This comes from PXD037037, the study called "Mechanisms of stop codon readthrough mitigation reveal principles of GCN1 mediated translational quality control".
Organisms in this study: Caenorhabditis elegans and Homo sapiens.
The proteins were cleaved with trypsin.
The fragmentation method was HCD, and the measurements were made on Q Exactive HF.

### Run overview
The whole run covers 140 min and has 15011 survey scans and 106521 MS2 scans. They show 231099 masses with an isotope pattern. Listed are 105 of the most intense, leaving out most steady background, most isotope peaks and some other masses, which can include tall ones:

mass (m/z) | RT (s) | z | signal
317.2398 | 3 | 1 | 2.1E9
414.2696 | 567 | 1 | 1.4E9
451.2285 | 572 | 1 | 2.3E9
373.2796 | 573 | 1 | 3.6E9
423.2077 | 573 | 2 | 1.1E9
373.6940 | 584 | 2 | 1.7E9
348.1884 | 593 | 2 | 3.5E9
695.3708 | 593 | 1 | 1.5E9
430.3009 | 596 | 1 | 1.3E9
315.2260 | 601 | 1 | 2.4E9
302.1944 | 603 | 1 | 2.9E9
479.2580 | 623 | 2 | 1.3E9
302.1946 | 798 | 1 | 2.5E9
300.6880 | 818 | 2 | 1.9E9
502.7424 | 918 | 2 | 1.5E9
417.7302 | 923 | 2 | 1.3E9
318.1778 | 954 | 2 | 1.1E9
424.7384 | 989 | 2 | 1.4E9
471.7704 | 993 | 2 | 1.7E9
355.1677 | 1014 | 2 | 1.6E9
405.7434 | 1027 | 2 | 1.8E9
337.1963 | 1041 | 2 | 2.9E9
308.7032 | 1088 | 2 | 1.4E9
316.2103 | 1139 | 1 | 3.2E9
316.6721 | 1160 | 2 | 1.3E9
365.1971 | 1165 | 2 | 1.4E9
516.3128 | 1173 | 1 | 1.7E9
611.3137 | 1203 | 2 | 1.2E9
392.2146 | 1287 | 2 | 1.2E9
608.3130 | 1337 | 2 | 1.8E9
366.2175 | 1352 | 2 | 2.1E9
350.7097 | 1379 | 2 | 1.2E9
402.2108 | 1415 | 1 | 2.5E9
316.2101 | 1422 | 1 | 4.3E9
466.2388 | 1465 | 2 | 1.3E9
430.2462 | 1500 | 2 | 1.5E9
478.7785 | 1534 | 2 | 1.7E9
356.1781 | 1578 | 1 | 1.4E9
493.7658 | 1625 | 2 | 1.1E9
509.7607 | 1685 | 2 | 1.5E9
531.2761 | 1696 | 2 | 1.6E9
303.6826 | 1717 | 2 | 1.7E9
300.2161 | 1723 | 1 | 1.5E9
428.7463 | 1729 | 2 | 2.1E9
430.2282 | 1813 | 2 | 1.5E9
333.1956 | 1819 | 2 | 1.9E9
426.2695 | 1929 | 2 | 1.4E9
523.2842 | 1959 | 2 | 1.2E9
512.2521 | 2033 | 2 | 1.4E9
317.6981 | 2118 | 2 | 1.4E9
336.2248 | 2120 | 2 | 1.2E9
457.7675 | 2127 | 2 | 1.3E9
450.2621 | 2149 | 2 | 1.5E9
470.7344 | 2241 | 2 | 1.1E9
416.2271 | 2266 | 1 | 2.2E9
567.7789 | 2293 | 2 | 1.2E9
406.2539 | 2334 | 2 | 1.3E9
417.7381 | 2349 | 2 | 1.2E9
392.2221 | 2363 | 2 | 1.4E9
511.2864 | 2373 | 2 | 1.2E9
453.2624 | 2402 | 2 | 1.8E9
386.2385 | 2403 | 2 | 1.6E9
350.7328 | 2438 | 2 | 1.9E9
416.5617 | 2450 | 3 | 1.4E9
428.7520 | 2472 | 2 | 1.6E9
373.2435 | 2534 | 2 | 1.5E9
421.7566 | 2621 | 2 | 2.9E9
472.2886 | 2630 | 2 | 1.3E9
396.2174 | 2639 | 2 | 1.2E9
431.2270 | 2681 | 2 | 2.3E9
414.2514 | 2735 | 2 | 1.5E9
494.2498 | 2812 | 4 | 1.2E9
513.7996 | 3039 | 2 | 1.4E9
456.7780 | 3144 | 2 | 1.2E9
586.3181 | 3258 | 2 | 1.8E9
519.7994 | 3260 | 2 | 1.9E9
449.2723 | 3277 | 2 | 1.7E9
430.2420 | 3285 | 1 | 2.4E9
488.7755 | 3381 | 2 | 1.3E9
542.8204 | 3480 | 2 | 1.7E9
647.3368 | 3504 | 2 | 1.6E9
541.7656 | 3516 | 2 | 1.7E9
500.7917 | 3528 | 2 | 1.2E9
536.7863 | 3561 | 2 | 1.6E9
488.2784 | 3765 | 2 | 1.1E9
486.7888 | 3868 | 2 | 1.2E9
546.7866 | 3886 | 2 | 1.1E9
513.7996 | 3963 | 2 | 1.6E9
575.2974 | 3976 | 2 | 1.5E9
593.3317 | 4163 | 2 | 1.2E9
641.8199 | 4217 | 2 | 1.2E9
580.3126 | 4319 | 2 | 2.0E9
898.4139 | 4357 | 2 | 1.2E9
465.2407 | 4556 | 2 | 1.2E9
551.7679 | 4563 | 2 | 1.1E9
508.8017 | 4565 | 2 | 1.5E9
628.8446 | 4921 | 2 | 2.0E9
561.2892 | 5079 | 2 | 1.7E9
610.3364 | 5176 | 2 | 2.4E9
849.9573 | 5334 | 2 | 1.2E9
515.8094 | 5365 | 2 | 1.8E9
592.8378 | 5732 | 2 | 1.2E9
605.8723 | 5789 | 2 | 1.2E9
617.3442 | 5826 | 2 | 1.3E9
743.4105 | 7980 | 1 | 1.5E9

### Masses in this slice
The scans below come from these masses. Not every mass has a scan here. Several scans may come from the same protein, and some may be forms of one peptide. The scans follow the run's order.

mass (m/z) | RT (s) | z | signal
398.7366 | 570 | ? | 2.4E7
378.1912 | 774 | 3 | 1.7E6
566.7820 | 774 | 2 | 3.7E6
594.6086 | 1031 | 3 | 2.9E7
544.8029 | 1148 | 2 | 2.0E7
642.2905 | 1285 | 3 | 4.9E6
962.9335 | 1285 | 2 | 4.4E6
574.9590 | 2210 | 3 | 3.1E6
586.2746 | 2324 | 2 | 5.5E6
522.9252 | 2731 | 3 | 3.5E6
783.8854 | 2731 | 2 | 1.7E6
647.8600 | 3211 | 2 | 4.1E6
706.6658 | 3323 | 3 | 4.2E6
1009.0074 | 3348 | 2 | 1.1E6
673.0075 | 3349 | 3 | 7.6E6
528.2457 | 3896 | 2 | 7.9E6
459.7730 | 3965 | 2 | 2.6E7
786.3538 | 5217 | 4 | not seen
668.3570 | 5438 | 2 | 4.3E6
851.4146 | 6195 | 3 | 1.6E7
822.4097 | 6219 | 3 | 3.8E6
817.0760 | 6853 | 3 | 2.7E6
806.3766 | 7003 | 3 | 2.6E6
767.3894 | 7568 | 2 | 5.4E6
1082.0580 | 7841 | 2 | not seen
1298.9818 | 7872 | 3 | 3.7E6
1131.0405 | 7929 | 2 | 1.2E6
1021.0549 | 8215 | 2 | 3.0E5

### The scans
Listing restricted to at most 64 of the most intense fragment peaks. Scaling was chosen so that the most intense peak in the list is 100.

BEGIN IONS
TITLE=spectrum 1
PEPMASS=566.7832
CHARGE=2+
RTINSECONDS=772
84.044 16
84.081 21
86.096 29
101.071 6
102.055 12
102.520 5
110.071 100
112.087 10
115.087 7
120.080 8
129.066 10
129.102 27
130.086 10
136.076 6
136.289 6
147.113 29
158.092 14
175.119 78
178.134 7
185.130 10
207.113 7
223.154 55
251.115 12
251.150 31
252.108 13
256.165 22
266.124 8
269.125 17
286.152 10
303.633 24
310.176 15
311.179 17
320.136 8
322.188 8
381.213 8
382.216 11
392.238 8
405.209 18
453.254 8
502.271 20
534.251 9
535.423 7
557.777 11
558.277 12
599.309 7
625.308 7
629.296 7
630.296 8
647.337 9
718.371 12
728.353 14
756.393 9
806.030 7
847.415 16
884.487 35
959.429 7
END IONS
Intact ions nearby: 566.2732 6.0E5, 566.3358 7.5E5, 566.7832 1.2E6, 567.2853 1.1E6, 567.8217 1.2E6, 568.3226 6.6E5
Plausible peptides: {"EREALETER": 0.99}
Assigned peaks: 175.119 -> y1+, 405.209 -> y3+, 534.251 -> y4+, 647.337 -> y5+, 718.371 -> y6+, 847.415 -> y7+, 286.152 -> b2+, 599.309 -> b5+, 728.353 -> b6+, 158.092 -> y1-NH3+, 269.125 -> b2-NH3+, 102.055 -> a1+, 557.777 -> p-H2O++, 558.277 -> p-NH3++, 84.044 -> imm E-H2O, 86.096 -> imm L/I, 112.087 -> imm R-NH3

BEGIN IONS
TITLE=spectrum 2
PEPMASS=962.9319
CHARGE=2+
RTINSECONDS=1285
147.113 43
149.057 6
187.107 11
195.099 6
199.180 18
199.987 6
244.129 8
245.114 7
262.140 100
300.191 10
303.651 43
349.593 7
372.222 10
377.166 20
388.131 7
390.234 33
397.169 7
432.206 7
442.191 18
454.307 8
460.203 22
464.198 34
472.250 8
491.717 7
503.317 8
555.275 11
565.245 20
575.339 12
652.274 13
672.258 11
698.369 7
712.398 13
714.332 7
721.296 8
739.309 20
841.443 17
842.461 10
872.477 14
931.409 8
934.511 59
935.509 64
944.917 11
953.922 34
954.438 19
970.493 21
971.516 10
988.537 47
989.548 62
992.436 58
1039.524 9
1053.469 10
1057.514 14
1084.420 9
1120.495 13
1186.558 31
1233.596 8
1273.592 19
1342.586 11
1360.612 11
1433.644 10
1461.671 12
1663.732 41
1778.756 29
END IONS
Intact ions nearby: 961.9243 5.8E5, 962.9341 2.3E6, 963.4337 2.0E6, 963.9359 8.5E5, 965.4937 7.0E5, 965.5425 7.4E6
Plausible peptides: {"LLAREEEESESSTSDDK": 0.99}
Assigned peaks: 147.113 -> y1+, 262.140 -> y2+, 377.166 -> y3+, 464.198 -> y4+, 565.245 -> y5+, 652.274 -> y6+, 739.309 -> y7+, 1084.420 -> y10+, 712.398 -> b6+, 841.443 -> b7+, 1057.514 -> b9+, 1186.558 -> b10+, 1273.592 -> b11+, 1360.612 -> b12+, 1461.671 -> b13+, 1663.732 -> b15+, 1778.756 -> b16+, 244.129 -> y2-H2O+, 245.114 -> y2-NH3+, 721.296 -> y7-H2O+, 199.180 -> a2+, 953.922 -> p-H2O++

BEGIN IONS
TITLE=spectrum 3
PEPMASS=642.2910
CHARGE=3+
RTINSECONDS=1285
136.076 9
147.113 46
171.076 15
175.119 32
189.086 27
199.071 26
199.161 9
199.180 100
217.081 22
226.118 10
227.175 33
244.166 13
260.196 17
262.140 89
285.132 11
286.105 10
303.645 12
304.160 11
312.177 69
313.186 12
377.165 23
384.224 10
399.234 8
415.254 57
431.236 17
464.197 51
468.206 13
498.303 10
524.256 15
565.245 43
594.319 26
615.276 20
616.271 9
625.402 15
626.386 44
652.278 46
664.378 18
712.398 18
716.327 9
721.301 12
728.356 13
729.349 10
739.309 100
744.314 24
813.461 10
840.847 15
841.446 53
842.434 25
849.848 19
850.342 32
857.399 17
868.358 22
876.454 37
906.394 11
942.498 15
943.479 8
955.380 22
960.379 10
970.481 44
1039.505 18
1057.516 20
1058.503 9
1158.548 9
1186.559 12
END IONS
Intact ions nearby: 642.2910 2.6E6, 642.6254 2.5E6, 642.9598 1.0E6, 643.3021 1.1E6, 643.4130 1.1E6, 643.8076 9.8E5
The same neutral mass as scan 2, at another charge and at about the same time. Shared peaks include that scan's b10+, y1+, y2+, y3+, y4+, y5+, y6+ and y7+.
Plausible peptides: {"LLAREEEESESSTSDDK": 0.99}
Assigned peaks: 147.113 -> y1+, 262.140 -> y2+, 377.165 -> y3+, 189.086 -> y3++, 464.197 -> y4+, 565.245 -> y5+, 652.278 -> y6+, 739.309 -> y7+, 868.358 -> y8+, 955.380 -> y9+, 849.848 -> y15++, 906.394 -> y16++, 227.175 -> b2+, 712.398 -> b6+, 841.446 -> b7+, 970.481 -> b8+, 1057.516 -> b9+, 1186.559 -> b10+, 721.301 -> y7-H2O+, 850.342 -> y8-H2O+, 840.847 -> y15-H2O++, 1039.505 -> b9-H2O+, 199.180 -> a2+, 199.071 -> internal ES-H2O, 217.081 -> internal ES

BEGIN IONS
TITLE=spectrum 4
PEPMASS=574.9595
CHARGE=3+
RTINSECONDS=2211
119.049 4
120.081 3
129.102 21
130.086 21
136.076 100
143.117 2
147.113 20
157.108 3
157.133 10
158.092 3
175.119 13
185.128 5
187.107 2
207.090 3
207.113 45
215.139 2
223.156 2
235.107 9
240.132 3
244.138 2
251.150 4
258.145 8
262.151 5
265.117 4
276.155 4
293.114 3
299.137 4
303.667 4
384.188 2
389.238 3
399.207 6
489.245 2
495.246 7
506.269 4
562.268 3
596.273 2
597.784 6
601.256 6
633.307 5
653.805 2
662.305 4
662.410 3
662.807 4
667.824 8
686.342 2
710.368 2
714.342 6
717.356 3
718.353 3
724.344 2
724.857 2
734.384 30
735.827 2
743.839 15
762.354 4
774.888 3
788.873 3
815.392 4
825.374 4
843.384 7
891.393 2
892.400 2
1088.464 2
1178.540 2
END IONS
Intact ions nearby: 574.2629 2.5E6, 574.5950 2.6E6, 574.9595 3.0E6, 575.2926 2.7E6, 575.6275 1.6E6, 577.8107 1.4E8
Plausible peptides: {"RSVYIDARDEELEK": 0.99}
Assigned peaks: 147.113 -> y1+, 276.155 -> y2+, 389.238 -> y3+, 762.354 -> y6+, 495.246 -> y8++, 244.138 -> b2+, 506.269 -> b4+, 734.384 -> b6+, 667.824 -> b11++, 788.873 -> b13++, 129.102 -> y1-H2O+, 130.086 -> y1-NH3+, 258.145 -> y2-H2O+, 774.888 -> y13-H2O++, 489.245 -> b4-NH3+, 717.356 -> b6-NH3+, 187.107 -> internal SV, 136.076 -> imm Y
Likely co-fragmented peptide: AYYEFREEAYHSR [z=3] - 175.119 -> y1+, 235.107 -> b2+, 262.151 -> y2+, 399.207 -> y3+, 562.268 -> y4+, 633.307 -> y5+, 891.393 -> y7+, 1088.464 -> b8+

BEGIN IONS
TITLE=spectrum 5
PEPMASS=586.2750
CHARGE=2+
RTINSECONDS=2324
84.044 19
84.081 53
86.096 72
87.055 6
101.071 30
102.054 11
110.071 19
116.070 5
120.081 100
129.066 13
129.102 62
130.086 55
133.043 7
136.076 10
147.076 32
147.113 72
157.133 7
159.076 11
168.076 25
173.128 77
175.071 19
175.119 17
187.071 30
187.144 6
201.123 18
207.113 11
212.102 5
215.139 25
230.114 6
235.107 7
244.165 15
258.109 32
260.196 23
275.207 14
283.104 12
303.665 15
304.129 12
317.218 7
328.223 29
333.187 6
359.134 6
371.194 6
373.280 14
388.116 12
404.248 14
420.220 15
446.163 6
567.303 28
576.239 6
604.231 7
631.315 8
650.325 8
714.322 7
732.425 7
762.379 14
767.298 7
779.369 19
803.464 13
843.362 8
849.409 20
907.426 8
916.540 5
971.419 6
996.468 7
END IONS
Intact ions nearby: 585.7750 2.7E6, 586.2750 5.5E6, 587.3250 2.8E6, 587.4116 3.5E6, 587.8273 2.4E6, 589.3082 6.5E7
Plausible peptides: {"SLQEM[+15.9949]FSGTR": 0.99}
Assigned peaks: 175.119 -> y1+, 333.187 -> y3+, 420.220 -> y4+, 714.322 -> y6+, 843.362 -> y7+, 971.419 -> y8+, 201.123 -> b2+, 650.325 -> y6-CH4SO+, 779.369 -> y7-CH4SO+, 907.426 -> y8-CH4SO+, 173.128 -> a2+, 371.194 -> internal LQE, 84.044 -> imm E-H2O, 86.096 -> imm L/I, 101.071 -> imm Q, 102.054 -> imm E, 120.081 -> imm F

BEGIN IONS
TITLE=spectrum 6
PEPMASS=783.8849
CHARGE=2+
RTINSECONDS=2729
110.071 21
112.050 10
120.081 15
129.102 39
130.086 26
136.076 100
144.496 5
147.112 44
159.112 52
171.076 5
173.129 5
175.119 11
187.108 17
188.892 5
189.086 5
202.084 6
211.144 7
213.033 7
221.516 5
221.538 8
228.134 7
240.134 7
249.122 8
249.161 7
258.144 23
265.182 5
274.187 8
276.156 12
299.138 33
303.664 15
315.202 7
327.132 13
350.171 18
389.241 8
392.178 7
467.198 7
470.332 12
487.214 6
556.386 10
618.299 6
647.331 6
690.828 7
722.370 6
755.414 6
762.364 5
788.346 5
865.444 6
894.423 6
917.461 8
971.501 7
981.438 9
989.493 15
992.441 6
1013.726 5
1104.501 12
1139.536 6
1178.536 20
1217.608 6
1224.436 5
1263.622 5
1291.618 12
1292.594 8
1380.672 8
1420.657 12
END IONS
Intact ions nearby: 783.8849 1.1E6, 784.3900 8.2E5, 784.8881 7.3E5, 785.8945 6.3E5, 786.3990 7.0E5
Relative to scan 4, the neutral mass is about 156.10 Da lighter. The peaks in common include scan 4's y1+, y2+, y3+ and y6+. Moved by the same mass: scan 4's b4+ to 350.171 (b3+ here).
Plausible peptides: {"SVYIDARDEELEK": 0.99}
Assigned peaks: 147.112 -> y1+, 276.156 -> y2+, 389.241 -> y3+, 647.331 -> y5+, 762.364 -> y6+, 989.493 -> y8+, 1104.501 -> y9+, 1217.608 -> y10+, 1380.672 -> y11+, 690.828 -> y11++, 187.108 -> b2+, 350.171 -> b3+, 1178.536 -> b10+, 1291.618 -> b11+, 1420.657 -> b12+, 129.102 -> y1-H2O+, 130.086 -> y1-NH3+, 258.144 -> y2-H2O+, 159.112 -> a2+, 1263.622 -> a11+, 136.076 -> imm Y

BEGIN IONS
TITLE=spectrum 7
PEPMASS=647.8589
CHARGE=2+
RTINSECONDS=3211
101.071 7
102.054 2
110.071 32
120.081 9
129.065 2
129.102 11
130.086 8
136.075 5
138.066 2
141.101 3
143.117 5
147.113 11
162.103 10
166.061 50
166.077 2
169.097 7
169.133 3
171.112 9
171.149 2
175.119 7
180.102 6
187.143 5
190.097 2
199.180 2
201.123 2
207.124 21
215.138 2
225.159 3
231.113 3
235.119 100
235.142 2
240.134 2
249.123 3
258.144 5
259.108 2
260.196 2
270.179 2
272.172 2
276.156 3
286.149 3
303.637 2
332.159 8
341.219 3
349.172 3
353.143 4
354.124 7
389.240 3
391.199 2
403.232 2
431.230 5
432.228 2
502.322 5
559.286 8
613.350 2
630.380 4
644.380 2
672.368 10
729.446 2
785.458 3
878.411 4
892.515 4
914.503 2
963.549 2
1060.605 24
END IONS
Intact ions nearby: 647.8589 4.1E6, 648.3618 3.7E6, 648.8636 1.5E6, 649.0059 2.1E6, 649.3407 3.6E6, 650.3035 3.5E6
Plausible peptides: {"PHPAYVQLLEK": 0.99}
Assigned peaks: 147.113 -> y1+, 276.156 -> y2+, 389.240 -> y3+, 502.322 -> y4+, 630.380 -> y5+, 729.446 -> y6+, 892.515 -> y7+, 963.549 -> y8+, 1060.605 -> y9+, 235.119 -> b2+, 129.102 -> y1-H2O+, 130.086 -> y1-NH3+, 258.144 -> y2-H2O+, 613.350 -> y5-NH3+, 207.124 -> a2+, 141.101 -> internal PA-CO, 169.097 -> internal PA, 332.159 -> internal PAY, 341.219 -> internal VQL, 391.199 -> internal YVQ, 431.230 -> internal PAYV, 559.286 -> internal PAYVQ, 672.368 -> internal PAYVQL, 101.071 -> imm Q, 102.054 -> imm E, 110.071 -> imm H, 136.075 -> imm Y

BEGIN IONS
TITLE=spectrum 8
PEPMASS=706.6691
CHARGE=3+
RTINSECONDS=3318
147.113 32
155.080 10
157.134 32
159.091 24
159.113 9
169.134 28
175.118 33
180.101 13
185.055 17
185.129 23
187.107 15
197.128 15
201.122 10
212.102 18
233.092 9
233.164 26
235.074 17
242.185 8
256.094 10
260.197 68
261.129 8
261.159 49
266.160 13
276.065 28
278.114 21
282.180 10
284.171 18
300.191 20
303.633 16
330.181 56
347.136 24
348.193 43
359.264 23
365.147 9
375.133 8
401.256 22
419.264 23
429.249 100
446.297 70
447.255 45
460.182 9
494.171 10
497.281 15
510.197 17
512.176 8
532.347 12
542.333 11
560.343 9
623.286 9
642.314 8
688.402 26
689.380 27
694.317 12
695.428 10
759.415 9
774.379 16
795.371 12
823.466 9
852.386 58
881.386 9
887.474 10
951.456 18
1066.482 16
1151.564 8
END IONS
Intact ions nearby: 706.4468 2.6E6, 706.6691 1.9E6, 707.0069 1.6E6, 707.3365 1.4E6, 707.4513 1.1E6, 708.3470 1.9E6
Plausible peptides: {"YNSM[+15.9949]PVPGPNGTILM[+15.9949]ETHK": 0.90}
Assigned peaks: 147.113 -> y1+, 284.171 -> y2+, 774.379 -> y6+, 887.474 -> y7+, 278.114 -> b2+, 365.147 -> b3+, 512.176 -> b4+, 266.160 -> y2-H2O+, 823.466 -> y7-CH4SO+, 347.136 -> b3-H2O+, 494.171 -> b4-H2O+

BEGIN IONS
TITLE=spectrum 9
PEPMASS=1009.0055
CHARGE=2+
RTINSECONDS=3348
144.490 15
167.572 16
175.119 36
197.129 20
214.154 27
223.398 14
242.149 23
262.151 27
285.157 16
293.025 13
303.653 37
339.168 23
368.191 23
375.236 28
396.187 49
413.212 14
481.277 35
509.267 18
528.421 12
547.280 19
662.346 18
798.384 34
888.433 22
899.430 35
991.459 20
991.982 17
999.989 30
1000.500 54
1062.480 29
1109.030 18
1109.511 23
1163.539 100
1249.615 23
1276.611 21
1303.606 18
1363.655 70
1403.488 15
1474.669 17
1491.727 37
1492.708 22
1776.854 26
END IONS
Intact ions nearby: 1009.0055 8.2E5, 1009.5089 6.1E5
Plausible peptides: {"QIGGGIQSITYTHNGDISR": 0.99}
Assigned peaks: 175.119 -> y1+, 262.151 -> y2+, 375.236 -> y3+, 547.280 -> y5+, 798.384 -> y7+, 899.430 -> y8+, 1062.480 -> y9+, 1163.539 -> y10+, 1276.611 -> y11+, 1363.655 -> y12+, 1491.727 -> y13+, 888.433 -> y17++, 242.149 -> b2+, 413.212 -> b5+, 1474.669 -> y13-NH3+, 339.168 -> b4-NH3+, 396.187 -> b5-NH3+, 509.267 -> b6-NH3+, 214.154 -> a2+, 999.989 -> p-H2O++, 1000.500 -> p-NH3++, 285.157 -> internal IGGG

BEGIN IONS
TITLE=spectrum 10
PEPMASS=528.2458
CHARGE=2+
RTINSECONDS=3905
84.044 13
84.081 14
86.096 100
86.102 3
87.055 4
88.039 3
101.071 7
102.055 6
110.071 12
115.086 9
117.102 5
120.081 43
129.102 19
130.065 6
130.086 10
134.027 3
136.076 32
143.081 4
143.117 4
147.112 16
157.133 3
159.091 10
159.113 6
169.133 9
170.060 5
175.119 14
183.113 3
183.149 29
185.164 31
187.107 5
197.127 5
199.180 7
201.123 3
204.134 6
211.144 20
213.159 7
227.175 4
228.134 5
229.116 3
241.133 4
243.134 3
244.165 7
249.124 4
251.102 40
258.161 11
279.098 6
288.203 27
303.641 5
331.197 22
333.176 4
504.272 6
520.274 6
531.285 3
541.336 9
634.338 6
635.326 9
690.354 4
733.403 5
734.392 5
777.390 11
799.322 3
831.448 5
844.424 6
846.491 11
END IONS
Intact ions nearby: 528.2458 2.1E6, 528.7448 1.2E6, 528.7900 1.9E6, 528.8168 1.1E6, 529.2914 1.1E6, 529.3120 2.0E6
Plausible peptides: {"DYSWTDIR": 0.50}
Assigned peaks: 175.119 -> y1+, 288.203 -> y2+, 504.272 -> y4+, 690.354 -> y5+, 777.390 -> y6+, 279.098 -> b2+, 88.039 -> a1+, 251.102 -> a2+, 86.096 -> imm L/I, 136.076 -> imm Y, 159.091 -> imm W

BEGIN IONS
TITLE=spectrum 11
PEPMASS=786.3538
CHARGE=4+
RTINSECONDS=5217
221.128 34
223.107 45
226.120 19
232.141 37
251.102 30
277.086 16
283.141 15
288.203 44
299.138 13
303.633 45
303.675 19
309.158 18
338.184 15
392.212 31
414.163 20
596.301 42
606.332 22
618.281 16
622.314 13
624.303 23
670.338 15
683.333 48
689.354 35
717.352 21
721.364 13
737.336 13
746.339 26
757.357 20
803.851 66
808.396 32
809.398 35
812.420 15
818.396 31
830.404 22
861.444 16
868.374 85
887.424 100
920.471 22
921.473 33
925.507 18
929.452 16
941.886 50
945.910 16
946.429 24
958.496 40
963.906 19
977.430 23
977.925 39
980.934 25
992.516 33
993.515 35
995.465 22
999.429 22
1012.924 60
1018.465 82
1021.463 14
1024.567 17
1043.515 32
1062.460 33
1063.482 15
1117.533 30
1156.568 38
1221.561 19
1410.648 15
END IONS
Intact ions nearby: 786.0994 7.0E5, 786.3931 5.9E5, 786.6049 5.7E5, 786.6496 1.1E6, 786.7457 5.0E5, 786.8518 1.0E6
Plausible peptides: {"RRAEEDLTFEEDDEM[+15.9949]AAVMGFSGFGSTK with an M+1 precursor": 0.90}
Assigned peaks: 392.212 -> y4+, 596.301 -> y6+, 683.333 -> y7+, 830.404 -> y8+, 887.424 -> y9+, 1018.465 -> y10+, 1117.533 -> y11+, 757.357 -> b6+, 624.303 -> b10++, 746.339 -> b12++, 803.851 -> b13++, 868.374 -> b14++, 941.886 -> b15++, 1012.924 -> b17++, 1062.460 -> b18++, 737.336 -> b12-H2O++

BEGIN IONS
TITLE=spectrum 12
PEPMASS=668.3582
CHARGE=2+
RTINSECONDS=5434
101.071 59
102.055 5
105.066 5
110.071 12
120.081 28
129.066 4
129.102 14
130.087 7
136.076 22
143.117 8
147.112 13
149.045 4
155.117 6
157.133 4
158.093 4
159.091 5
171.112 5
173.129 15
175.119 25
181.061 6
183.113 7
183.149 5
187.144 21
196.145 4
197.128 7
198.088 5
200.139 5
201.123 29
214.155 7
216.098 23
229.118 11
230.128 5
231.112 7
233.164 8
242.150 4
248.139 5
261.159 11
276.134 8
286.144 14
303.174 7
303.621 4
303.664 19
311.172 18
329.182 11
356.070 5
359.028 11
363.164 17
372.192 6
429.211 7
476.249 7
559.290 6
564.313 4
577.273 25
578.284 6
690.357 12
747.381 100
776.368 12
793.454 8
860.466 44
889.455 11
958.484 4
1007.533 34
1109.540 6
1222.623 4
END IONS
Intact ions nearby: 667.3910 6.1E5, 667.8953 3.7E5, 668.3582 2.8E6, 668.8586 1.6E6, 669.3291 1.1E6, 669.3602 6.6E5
Plausible peptides: {"ISQFLGIC[+57.0215]IQ[+0.9840]R": 0.80}
Assigned peaks: 175.119 -> y1+, 577.273 -> y4+, 690.357 -> y5+, 747.381 -> y6+, 860.466 -> y7+, 1007.533 -> y8+, 1222.623 -> y10+, 201.123 -> b2+, 329.182 -> b3+, 476.249 -> b4+, 158.093 -> y1-NH3+, 183.113 -> b2-H2O+, 311.172 -> b3-H2O+, 173.129 -> a2+, 143.117 -> internal LG-CO, 171.112 -> internal LG, 198.088 -> internal SQ-H2O, 216.098 -> internal SQ, 233.164 -> internal FL-CO, 248.139 -> internal QF-CO, 261.159 -> internal FL, 276.134 -> internal QF, 363.164 -> internal SQF, 101.071 -> imm Q, 120.081 -> imm F

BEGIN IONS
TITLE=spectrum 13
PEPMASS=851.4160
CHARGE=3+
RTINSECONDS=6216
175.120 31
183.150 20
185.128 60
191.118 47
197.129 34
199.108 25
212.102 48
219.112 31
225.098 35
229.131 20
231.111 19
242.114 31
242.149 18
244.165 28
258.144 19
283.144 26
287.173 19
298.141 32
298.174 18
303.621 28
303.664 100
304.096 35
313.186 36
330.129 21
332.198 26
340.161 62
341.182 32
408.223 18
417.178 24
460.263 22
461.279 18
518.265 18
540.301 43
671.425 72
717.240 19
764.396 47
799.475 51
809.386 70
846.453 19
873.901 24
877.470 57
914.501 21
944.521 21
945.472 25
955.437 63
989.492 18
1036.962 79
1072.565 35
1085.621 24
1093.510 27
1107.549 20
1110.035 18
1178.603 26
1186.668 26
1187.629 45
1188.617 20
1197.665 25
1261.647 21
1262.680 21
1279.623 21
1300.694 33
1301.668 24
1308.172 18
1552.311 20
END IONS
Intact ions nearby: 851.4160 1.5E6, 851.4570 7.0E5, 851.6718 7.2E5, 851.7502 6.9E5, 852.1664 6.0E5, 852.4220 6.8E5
Plausible peptides: {"LAFAEEVM[+15.9949]DDILDSADQPLTGRK with an M+2 precursor": 0.90}
Assigned peaks: 461.279 -> y4+, 671.425 -> y6+, 799.475 -> y7+, 914.501 -> y8+, 1072.565 -> y10+, 1300.694 -> y12+, 945.472 -> y17++, 1110.035 -> y20++, 185.128 -> b2+, 332.198 -> b3+

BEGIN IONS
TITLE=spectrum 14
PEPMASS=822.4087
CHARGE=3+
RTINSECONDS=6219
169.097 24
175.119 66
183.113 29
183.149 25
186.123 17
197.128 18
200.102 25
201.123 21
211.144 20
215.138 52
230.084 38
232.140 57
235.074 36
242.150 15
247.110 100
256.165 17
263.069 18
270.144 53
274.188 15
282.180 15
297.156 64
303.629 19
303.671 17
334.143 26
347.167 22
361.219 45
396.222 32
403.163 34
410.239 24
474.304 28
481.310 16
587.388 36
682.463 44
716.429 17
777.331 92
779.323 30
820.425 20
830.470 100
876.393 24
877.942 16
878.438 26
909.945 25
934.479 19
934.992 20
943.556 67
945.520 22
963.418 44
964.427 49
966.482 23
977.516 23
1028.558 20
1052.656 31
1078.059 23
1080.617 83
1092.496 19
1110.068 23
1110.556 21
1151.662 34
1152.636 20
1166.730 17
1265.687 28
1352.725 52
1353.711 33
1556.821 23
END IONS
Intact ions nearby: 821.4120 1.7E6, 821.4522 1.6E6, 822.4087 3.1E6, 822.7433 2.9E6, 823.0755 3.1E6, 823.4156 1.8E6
Plausible peptides: {"VM[+15.9949]SSLLDM[+15.9949]GFSNAHINELLSVR": 0.99}
Assigned peaks: 175.119 -> y1+, 274.188 -> y2+, 361.219 -> y3+, 474.304 -> y4+, 587.388 -> y5+, 716.429 -> y6+, 830.470 -> y7+, 943.556 -> y8+, 1080.617 -> y9+, 1151.662 -> y10+, 1265.687 -> y11+, 1352.725 -> y12+, 1556.821 -> y14+, 909.945 -> y16++, 966.482 -> y17++, 1110.068 -> y20++, 247.110 -> b2+, 334.143 -> b3+, 877.942 -> y16-CH4SO++, 1078.059 -> y20-CH4SO++, 183.113 -> b2-CH4SO+, 270.144 -> b3-CH4SO+, 403.163 -> b4-H2O+, 878.438 -> y16-CH4SO++ 13C

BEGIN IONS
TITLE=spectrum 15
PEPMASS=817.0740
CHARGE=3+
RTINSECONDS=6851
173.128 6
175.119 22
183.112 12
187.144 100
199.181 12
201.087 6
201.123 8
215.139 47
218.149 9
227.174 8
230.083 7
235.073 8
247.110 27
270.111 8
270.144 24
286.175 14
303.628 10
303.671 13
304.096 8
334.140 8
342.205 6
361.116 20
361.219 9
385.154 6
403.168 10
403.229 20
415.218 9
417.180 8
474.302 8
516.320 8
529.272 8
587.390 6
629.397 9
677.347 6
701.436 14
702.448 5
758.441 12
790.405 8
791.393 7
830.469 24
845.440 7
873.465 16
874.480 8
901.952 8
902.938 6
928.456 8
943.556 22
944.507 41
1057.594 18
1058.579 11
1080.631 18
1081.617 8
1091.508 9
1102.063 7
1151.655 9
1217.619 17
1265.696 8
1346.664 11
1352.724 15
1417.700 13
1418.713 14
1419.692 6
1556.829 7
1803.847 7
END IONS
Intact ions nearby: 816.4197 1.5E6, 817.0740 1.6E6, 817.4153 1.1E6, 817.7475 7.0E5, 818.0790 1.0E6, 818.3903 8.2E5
Against scan 14, this peptide measures about 16.00 Da lighter. The peaks in common include scan 14's y4+, y5+, y7+, y8+, y10+, y11+, y12+ and y14+. Shifted by that mass, divided by the ion's charge: scan 14's y16++ to 901.952, y20++ to 1102.063.
Plausible peptides: {"VM[+15.9949]SSLLDMGFSNAHINELLSVR": 0.99}
Assigned peaks: 175.119 -> y1+, 361.219 -> y3+, 474.302 -> y4+, 587.390 -> y5+, 830.469 -> y7+, 943.556 -> y8+, 1151.655 -> y10+, 1265.696 -> y11+, 1352.724 -> y12+, 1556.829 -> y14+, 901.952 -> y16++, 1102.063 -> y20++, 247.110 -> b2+, 334.140 -> b3+, 183.112 -> b2-CH4SO+, 270.144 -> b3-CH4SO+, 403.168 -> b4-H2O+, 304.096 -> internal DMG, 342.205 -> internal LLD, 417.180 -> internal LDMG
Likely co-fragmented peptide: TIAEC[+57.0215]LADELINAAK [z=2] - 215.139 -> b2+, 218.149 -> y2+, 286.175 -> b3+, 403.229 -> y4+, 415.218 -> b4+, 629.397 -> y6+, 758.441 -> y7+, 873.465 -> y8+, 944.507 -> y9+, 1057.594 -> y10+, 1217.619 -> y11+, 1346.664 -> y12+, 1417.700 -> y13+

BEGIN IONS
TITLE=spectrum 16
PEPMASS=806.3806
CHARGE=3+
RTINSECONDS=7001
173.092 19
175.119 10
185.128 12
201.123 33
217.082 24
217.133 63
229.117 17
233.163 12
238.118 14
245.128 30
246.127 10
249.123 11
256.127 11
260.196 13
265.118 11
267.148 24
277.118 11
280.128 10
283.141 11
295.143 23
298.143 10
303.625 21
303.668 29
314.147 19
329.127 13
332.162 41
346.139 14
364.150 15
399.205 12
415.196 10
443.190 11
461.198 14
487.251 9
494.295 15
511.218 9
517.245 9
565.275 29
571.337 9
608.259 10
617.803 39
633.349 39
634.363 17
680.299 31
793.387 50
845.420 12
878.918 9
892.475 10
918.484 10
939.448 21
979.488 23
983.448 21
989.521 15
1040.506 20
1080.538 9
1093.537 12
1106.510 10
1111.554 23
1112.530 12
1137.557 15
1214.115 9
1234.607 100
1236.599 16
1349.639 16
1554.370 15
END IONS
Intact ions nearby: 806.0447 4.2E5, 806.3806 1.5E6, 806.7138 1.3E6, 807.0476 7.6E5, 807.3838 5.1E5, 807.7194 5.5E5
Plausible peptides: {"EAPFSEFFLDPGTSVLDTC[+57.0215]R[+0.9840]K": 0.55}
Assigned peaks: 565.275 -> y4+, 283.141 -> y4++, 680.299 -> y5+, 793.387 -> y6+, 979.488 -> y8+, 1080.538 -> y9+, 1137.557 -> y10+, 1234.607 -> y11+, 617.803 -> y11++, 1349.639 -> y12+, 878.918 -> y15++, 298.143 -> b3+, 280.128 -> b3-H2O+, 173.092 -> a2+, 238.118 -> internal PGT-H2O, 256.127 -> internal PGT, 314.147 -> internal PFS-H2O, 332.162 -> internal PFS, 346.139 -> internal FSE-H2O, 364.150 -> internal FSE, 511.218 -> internal FSEF

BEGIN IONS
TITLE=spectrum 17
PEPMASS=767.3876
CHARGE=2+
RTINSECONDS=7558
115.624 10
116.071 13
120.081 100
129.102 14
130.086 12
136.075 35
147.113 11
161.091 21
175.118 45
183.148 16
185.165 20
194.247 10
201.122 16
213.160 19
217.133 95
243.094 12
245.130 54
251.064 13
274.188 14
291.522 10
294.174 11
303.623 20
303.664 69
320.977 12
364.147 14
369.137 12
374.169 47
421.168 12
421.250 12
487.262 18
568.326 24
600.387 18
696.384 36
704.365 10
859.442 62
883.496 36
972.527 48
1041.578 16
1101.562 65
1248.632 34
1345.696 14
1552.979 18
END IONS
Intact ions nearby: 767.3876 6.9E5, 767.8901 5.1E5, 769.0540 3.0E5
Plausible peptides: {"TSPFELYQFFVR": 0.99}
Assigned peaks: 175.118 -> y1+, 274.188 -> y2+, 421.250 -> y3+, 568.326 -> y4+, 696.384 -> y5+, 859.442 -> y6+, 972.527 -> y7+, 1101.562 -> y8+, 1248.632 -> y9+, 1345.696 -> y10+, 161.091 -> a2+, 217.133 -> internal PF-CO, 245.130 -> internal PF, 374.169 -> internal PFE, 120.081 -> imm F, 136.075 -> imm Y

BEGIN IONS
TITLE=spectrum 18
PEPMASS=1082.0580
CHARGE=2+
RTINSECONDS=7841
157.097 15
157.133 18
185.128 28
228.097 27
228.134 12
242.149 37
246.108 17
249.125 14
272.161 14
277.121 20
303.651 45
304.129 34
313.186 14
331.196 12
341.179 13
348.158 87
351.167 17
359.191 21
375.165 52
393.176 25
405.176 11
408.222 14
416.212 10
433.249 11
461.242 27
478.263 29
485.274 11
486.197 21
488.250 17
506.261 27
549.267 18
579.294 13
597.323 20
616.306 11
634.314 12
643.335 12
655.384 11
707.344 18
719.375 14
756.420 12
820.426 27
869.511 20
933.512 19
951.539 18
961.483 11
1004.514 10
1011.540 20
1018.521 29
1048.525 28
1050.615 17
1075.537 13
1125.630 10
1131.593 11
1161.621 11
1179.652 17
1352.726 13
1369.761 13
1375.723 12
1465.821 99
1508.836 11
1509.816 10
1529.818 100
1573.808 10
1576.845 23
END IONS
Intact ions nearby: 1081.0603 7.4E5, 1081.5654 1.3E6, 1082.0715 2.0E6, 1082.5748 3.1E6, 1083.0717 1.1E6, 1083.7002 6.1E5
Plausible peptides: {"FSSALQPGTLLDLLQVEGM[+15.9949]K": 0.90}
Assigned peaks: 351.167 -> y3+, 707.344 -> y6+, 820.426 -> y7+, 933.512 -> y8+, 1048.525 -> y9+, 1161.621 -> y10+, 1375.723 -> y12+, 1529.818 -> y14+, 393.176 -> b4+, 506.261 -> b5+, 634.314 -> b6+, 277.121 -> y2-NH3+, 416.212 -> y4-CH4SO+, 643.335 -> y6-CH4SO+, 869.511 -> y8-CH4SO+, 1465.821 -> y14-CH4SO+, 756.420 -> y14-H2O++, 304.129 -> b3-H2O+, 375.165 -> b4-H2O+, 488.250 -> b5-H2O+, 616.306 -> b6-H2O+, 478.263 -> a5+, 228.097 -> internal SSA-H2O, 246.108 -> internal SSA, 272.161 -> internal SAL, 313.186 -> internal ALQ, 359.191 -> internal SSAL, 597.323 -> internal PGTLLD

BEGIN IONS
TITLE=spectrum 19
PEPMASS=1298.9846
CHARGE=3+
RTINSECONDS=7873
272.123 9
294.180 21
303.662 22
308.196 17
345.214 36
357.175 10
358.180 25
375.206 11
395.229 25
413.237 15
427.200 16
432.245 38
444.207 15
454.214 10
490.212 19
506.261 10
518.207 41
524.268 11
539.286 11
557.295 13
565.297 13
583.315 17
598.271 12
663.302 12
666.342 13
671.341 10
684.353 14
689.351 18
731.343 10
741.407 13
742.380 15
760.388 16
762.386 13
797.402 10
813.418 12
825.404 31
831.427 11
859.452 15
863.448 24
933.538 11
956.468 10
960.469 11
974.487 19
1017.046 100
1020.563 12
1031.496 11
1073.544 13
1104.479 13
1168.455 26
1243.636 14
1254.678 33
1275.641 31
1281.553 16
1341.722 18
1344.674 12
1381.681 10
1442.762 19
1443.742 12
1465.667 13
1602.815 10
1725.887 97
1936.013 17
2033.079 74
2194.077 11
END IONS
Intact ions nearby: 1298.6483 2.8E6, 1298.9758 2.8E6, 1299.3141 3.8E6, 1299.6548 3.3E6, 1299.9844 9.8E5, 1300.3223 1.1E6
Plausible peptides: {"AAEPTLTFEAVDVPM[+15.9949]LC[+57.0215]PPLPWTSPHSGAFLLSPTK with an M+1 precursor": 0.90}
Assigned peaks: 345.214 -> y3+, 432.245 -> y4+, 933.538 -> y9+, 1020.563 -> y10+, 1254.678 -> y12+, 1341.722 -> y13+, 1442.762 -> y14+, 1725.887 -> y16+, 863.448 -> y16++, 1936.013 -> y18+, 2033.079 -> y19+, 1017.046 -> y19++, 1275.641 -> y23++, 272.123 -> b3+, 583.315 -> b6+, 684.353 -> b7+, 831.427 -> b8+, 960.469 -> b9+, 1031.496 -> b10+, 1344.674 -> b13+, 565.297 -> b6-H2O+, 666.342 -> b7-H2O+, 813.418 -> b8-H2O+, 308.196 -> internal PPL, 358.180 -> internal PM[+15.9949]L, 413.237 -> internal PTLT, 518.207 -> internal PM[+15.9949]LC[+57.0215], 689.351 -> internal PTLTFE

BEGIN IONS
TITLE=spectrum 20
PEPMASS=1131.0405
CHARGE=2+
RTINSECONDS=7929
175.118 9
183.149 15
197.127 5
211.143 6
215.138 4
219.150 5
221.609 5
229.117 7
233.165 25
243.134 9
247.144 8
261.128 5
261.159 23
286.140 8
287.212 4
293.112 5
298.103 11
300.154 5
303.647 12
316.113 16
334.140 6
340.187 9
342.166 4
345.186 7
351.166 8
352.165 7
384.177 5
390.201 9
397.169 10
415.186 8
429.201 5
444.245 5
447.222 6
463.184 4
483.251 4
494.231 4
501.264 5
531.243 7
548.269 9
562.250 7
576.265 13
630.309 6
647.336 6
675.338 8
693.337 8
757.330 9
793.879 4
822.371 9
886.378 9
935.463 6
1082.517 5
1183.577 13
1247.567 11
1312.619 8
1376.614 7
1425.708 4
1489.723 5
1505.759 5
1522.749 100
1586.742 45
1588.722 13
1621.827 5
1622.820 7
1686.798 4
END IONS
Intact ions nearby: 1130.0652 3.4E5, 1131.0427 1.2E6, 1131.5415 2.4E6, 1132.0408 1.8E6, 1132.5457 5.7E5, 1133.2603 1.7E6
Plausible peptides: {"FLEGEVPLETFLENFSSM[+15.9949]R": 0.99}
Assigned peaks: 175.118 -> y1+, 757.330 -> y6+, 886.378 -> y7+, 1247.567 -> y10+, 1376.614 -> y11+, 1586.742 -> y13+, 793.879 -> y13++, 261.159 -> b2+, 390.201 -> b3+, 447.222 -> b4+, 576.265 -> b5+, 675.338 -> b6+, 345.186 -> y3-CH4SO+, 822.371 -> y7-CH4SO+, 1082.517 -> y9-CH4SO+, 1183.577 -> y10-CH4SO+, 1312.619 -> y11-CH4SO+, 1522.749 -> y13-CH4SO+, 1621.827 -> y14-CH4SO+, 233.165 -> a2+, 548.269 -> a5+, 647.336 -> a6+, 286.140 -> internal GEV, 298.103 -> internal EGE-H2O, 300.154 -> internal LEG, 316.113 -> internal EGE, 340.187 -> internal PLE, 1622.820 -> y14-CH4SO+ 13C

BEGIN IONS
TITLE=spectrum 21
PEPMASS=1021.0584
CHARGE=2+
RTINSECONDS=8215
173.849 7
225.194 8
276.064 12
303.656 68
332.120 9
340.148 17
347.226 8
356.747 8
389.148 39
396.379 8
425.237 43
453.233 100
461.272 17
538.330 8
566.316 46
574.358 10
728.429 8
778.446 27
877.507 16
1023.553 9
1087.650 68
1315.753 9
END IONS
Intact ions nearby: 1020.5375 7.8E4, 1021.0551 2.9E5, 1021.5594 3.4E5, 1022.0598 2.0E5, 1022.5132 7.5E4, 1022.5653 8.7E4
Plausible peptides: {"[-17.0265]-QLDLLC[+57.0215]DIPLVGFINSLK": 0.99}
Assigned peaks: 347.226 -> y3+, 461.272 -> y4+, 574.358 -> y5+, 778.446 -> y7+, 877.507 -> y8+, 1087.650 -> y10+, 1315.753 -> y12+, 340.148 -> b3+, 453.233 -> b4+, 566.316 -> b5+, 425.237 -> a4+, 276.064 -> internal C[+57.0215]D, 389.148 -> internal LC[+57.0215]D

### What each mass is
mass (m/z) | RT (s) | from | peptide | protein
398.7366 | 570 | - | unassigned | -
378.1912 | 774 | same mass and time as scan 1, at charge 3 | EREALETER | YARS2
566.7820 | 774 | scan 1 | EREALETER | YARS2
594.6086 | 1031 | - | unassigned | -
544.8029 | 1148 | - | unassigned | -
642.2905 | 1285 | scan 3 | LLAREEEESESSTSDDK | MTERF4
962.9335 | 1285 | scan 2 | LLAREEEESESSTSDDK | MTERF4
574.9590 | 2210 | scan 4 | RSVYIDARDEELEK | ZC3H15
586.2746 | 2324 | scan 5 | SLQEM[+15.9949]FSGTR | POLRMT
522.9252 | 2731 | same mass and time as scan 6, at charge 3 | SVYIDARDEELEK | ZC3H15
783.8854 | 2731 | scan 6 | SVYIDARDEELEK | ZC3H15
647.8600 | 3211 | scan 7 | PHPAYVQLLEK | POLRMT
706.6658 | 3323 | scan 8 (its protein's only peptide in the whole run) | YNSM[+15.9949]PVPGPNGTILM[+15.9949]ETHK | SLC31A1 (rests on one peptide)
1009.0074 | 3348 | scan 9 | QIGGGIQSITYTHNGDISR | POLRMT
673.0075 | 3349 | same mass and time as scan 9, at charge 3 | QIGGGIQSITYTHNGDISR | POLRMT
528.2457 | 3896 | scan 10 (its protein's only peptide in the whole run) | DYSWTDIR (uncertain) | KLHL7, if the peptide is right (rests on one peptide)
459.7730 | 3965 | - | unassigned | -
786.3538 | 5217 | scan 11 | RRAEEDLTFEEDDEM[+15.9949]AAVMGFSGFGSTK with an M+1 precursor | ZMAT2
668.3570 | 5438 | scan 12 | ISQFLGIC[+57.0215]IQ[+0.9840]R (uncertain) | MRPL19, if the peptide is right
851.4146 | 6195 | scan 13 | LAFAEEVM[+15.9949]DDILDSADQPLTGRK with an M+2 precursor | POLRMT
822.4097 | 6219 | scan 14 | VM[+15.9949]SSLLDM[+15.9949]GFSNAHINELLSVR | MTERF4
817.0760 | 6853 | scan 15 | VM[+15.9949]SSLLDMGFSNAHINELLSVR | MTERF4
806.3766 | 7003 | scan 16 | EAPFSEFFLDPGTSVLDTC[+57.0215]R[+0.9840]K (uncertain) | YARS2, if the peptide is right
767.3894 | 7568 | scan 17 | TSPFELYQFFVR | YARS2
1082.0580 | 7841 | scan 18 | FSSALQPGTLLDLLQVEGM[+15.9949]K | VPS37C
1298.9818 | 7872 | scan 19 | AAEPTLTFEAVDVPM[+15.9949]LC[+57.0215]PPLPWTSPHSGAFLLSPTK with an M+1 precursor | POLRMT
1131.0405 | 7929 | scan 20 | FLEGEVPLETFLENFSSM[+15.9949]R | VPS37C
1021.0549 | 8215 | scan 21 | [-17.0265]-QLDLLC[+57.0215]DIPLVGFINSLK | RRP9

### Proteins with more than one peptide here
- Scans 1 and 17: 2 peptides of Tyrosine--tRNA ligase, mitochondrial (YARS2, Q9Y2Z4, Homo sapiens). These scans cover residues 128-136 and 297-308 of its 477 residues. Scan 16 may belong here too.
- Scans 2, 3, 14 and 15: 2 peptides of Transcription termination factor 4, mitochondrial (MTERF4, Q7Z6M4, Homo sapiens). These scans cover residues 95-116 and 319-335 of its 381 residues.
- Scans 4 and 6: 2 peptides of Zinc finger CCCH domain-containing protein 15 (ZC3H15, Q8WU90, Homo sapiens). These scans cover residues 134-147 of its 426 residues.
- Scans 5, 7, 9, 13 and 19: 5 peptides of DNA-directed RNA polymerase, mitochondrial (POLRMT, O00411, Homo sapiens). These scans cover residues 623-669, 861-883, 1039-1048 and 1090-1108 of its 1230 residues.
- Scans 18 and 20: 2 peptides of Vacuolar protein sorting-associated protein 37C (VPS37C, A5D8V6, Homo sapiens). These scans cover residues 91-110 and 122-140 of its 355 residues.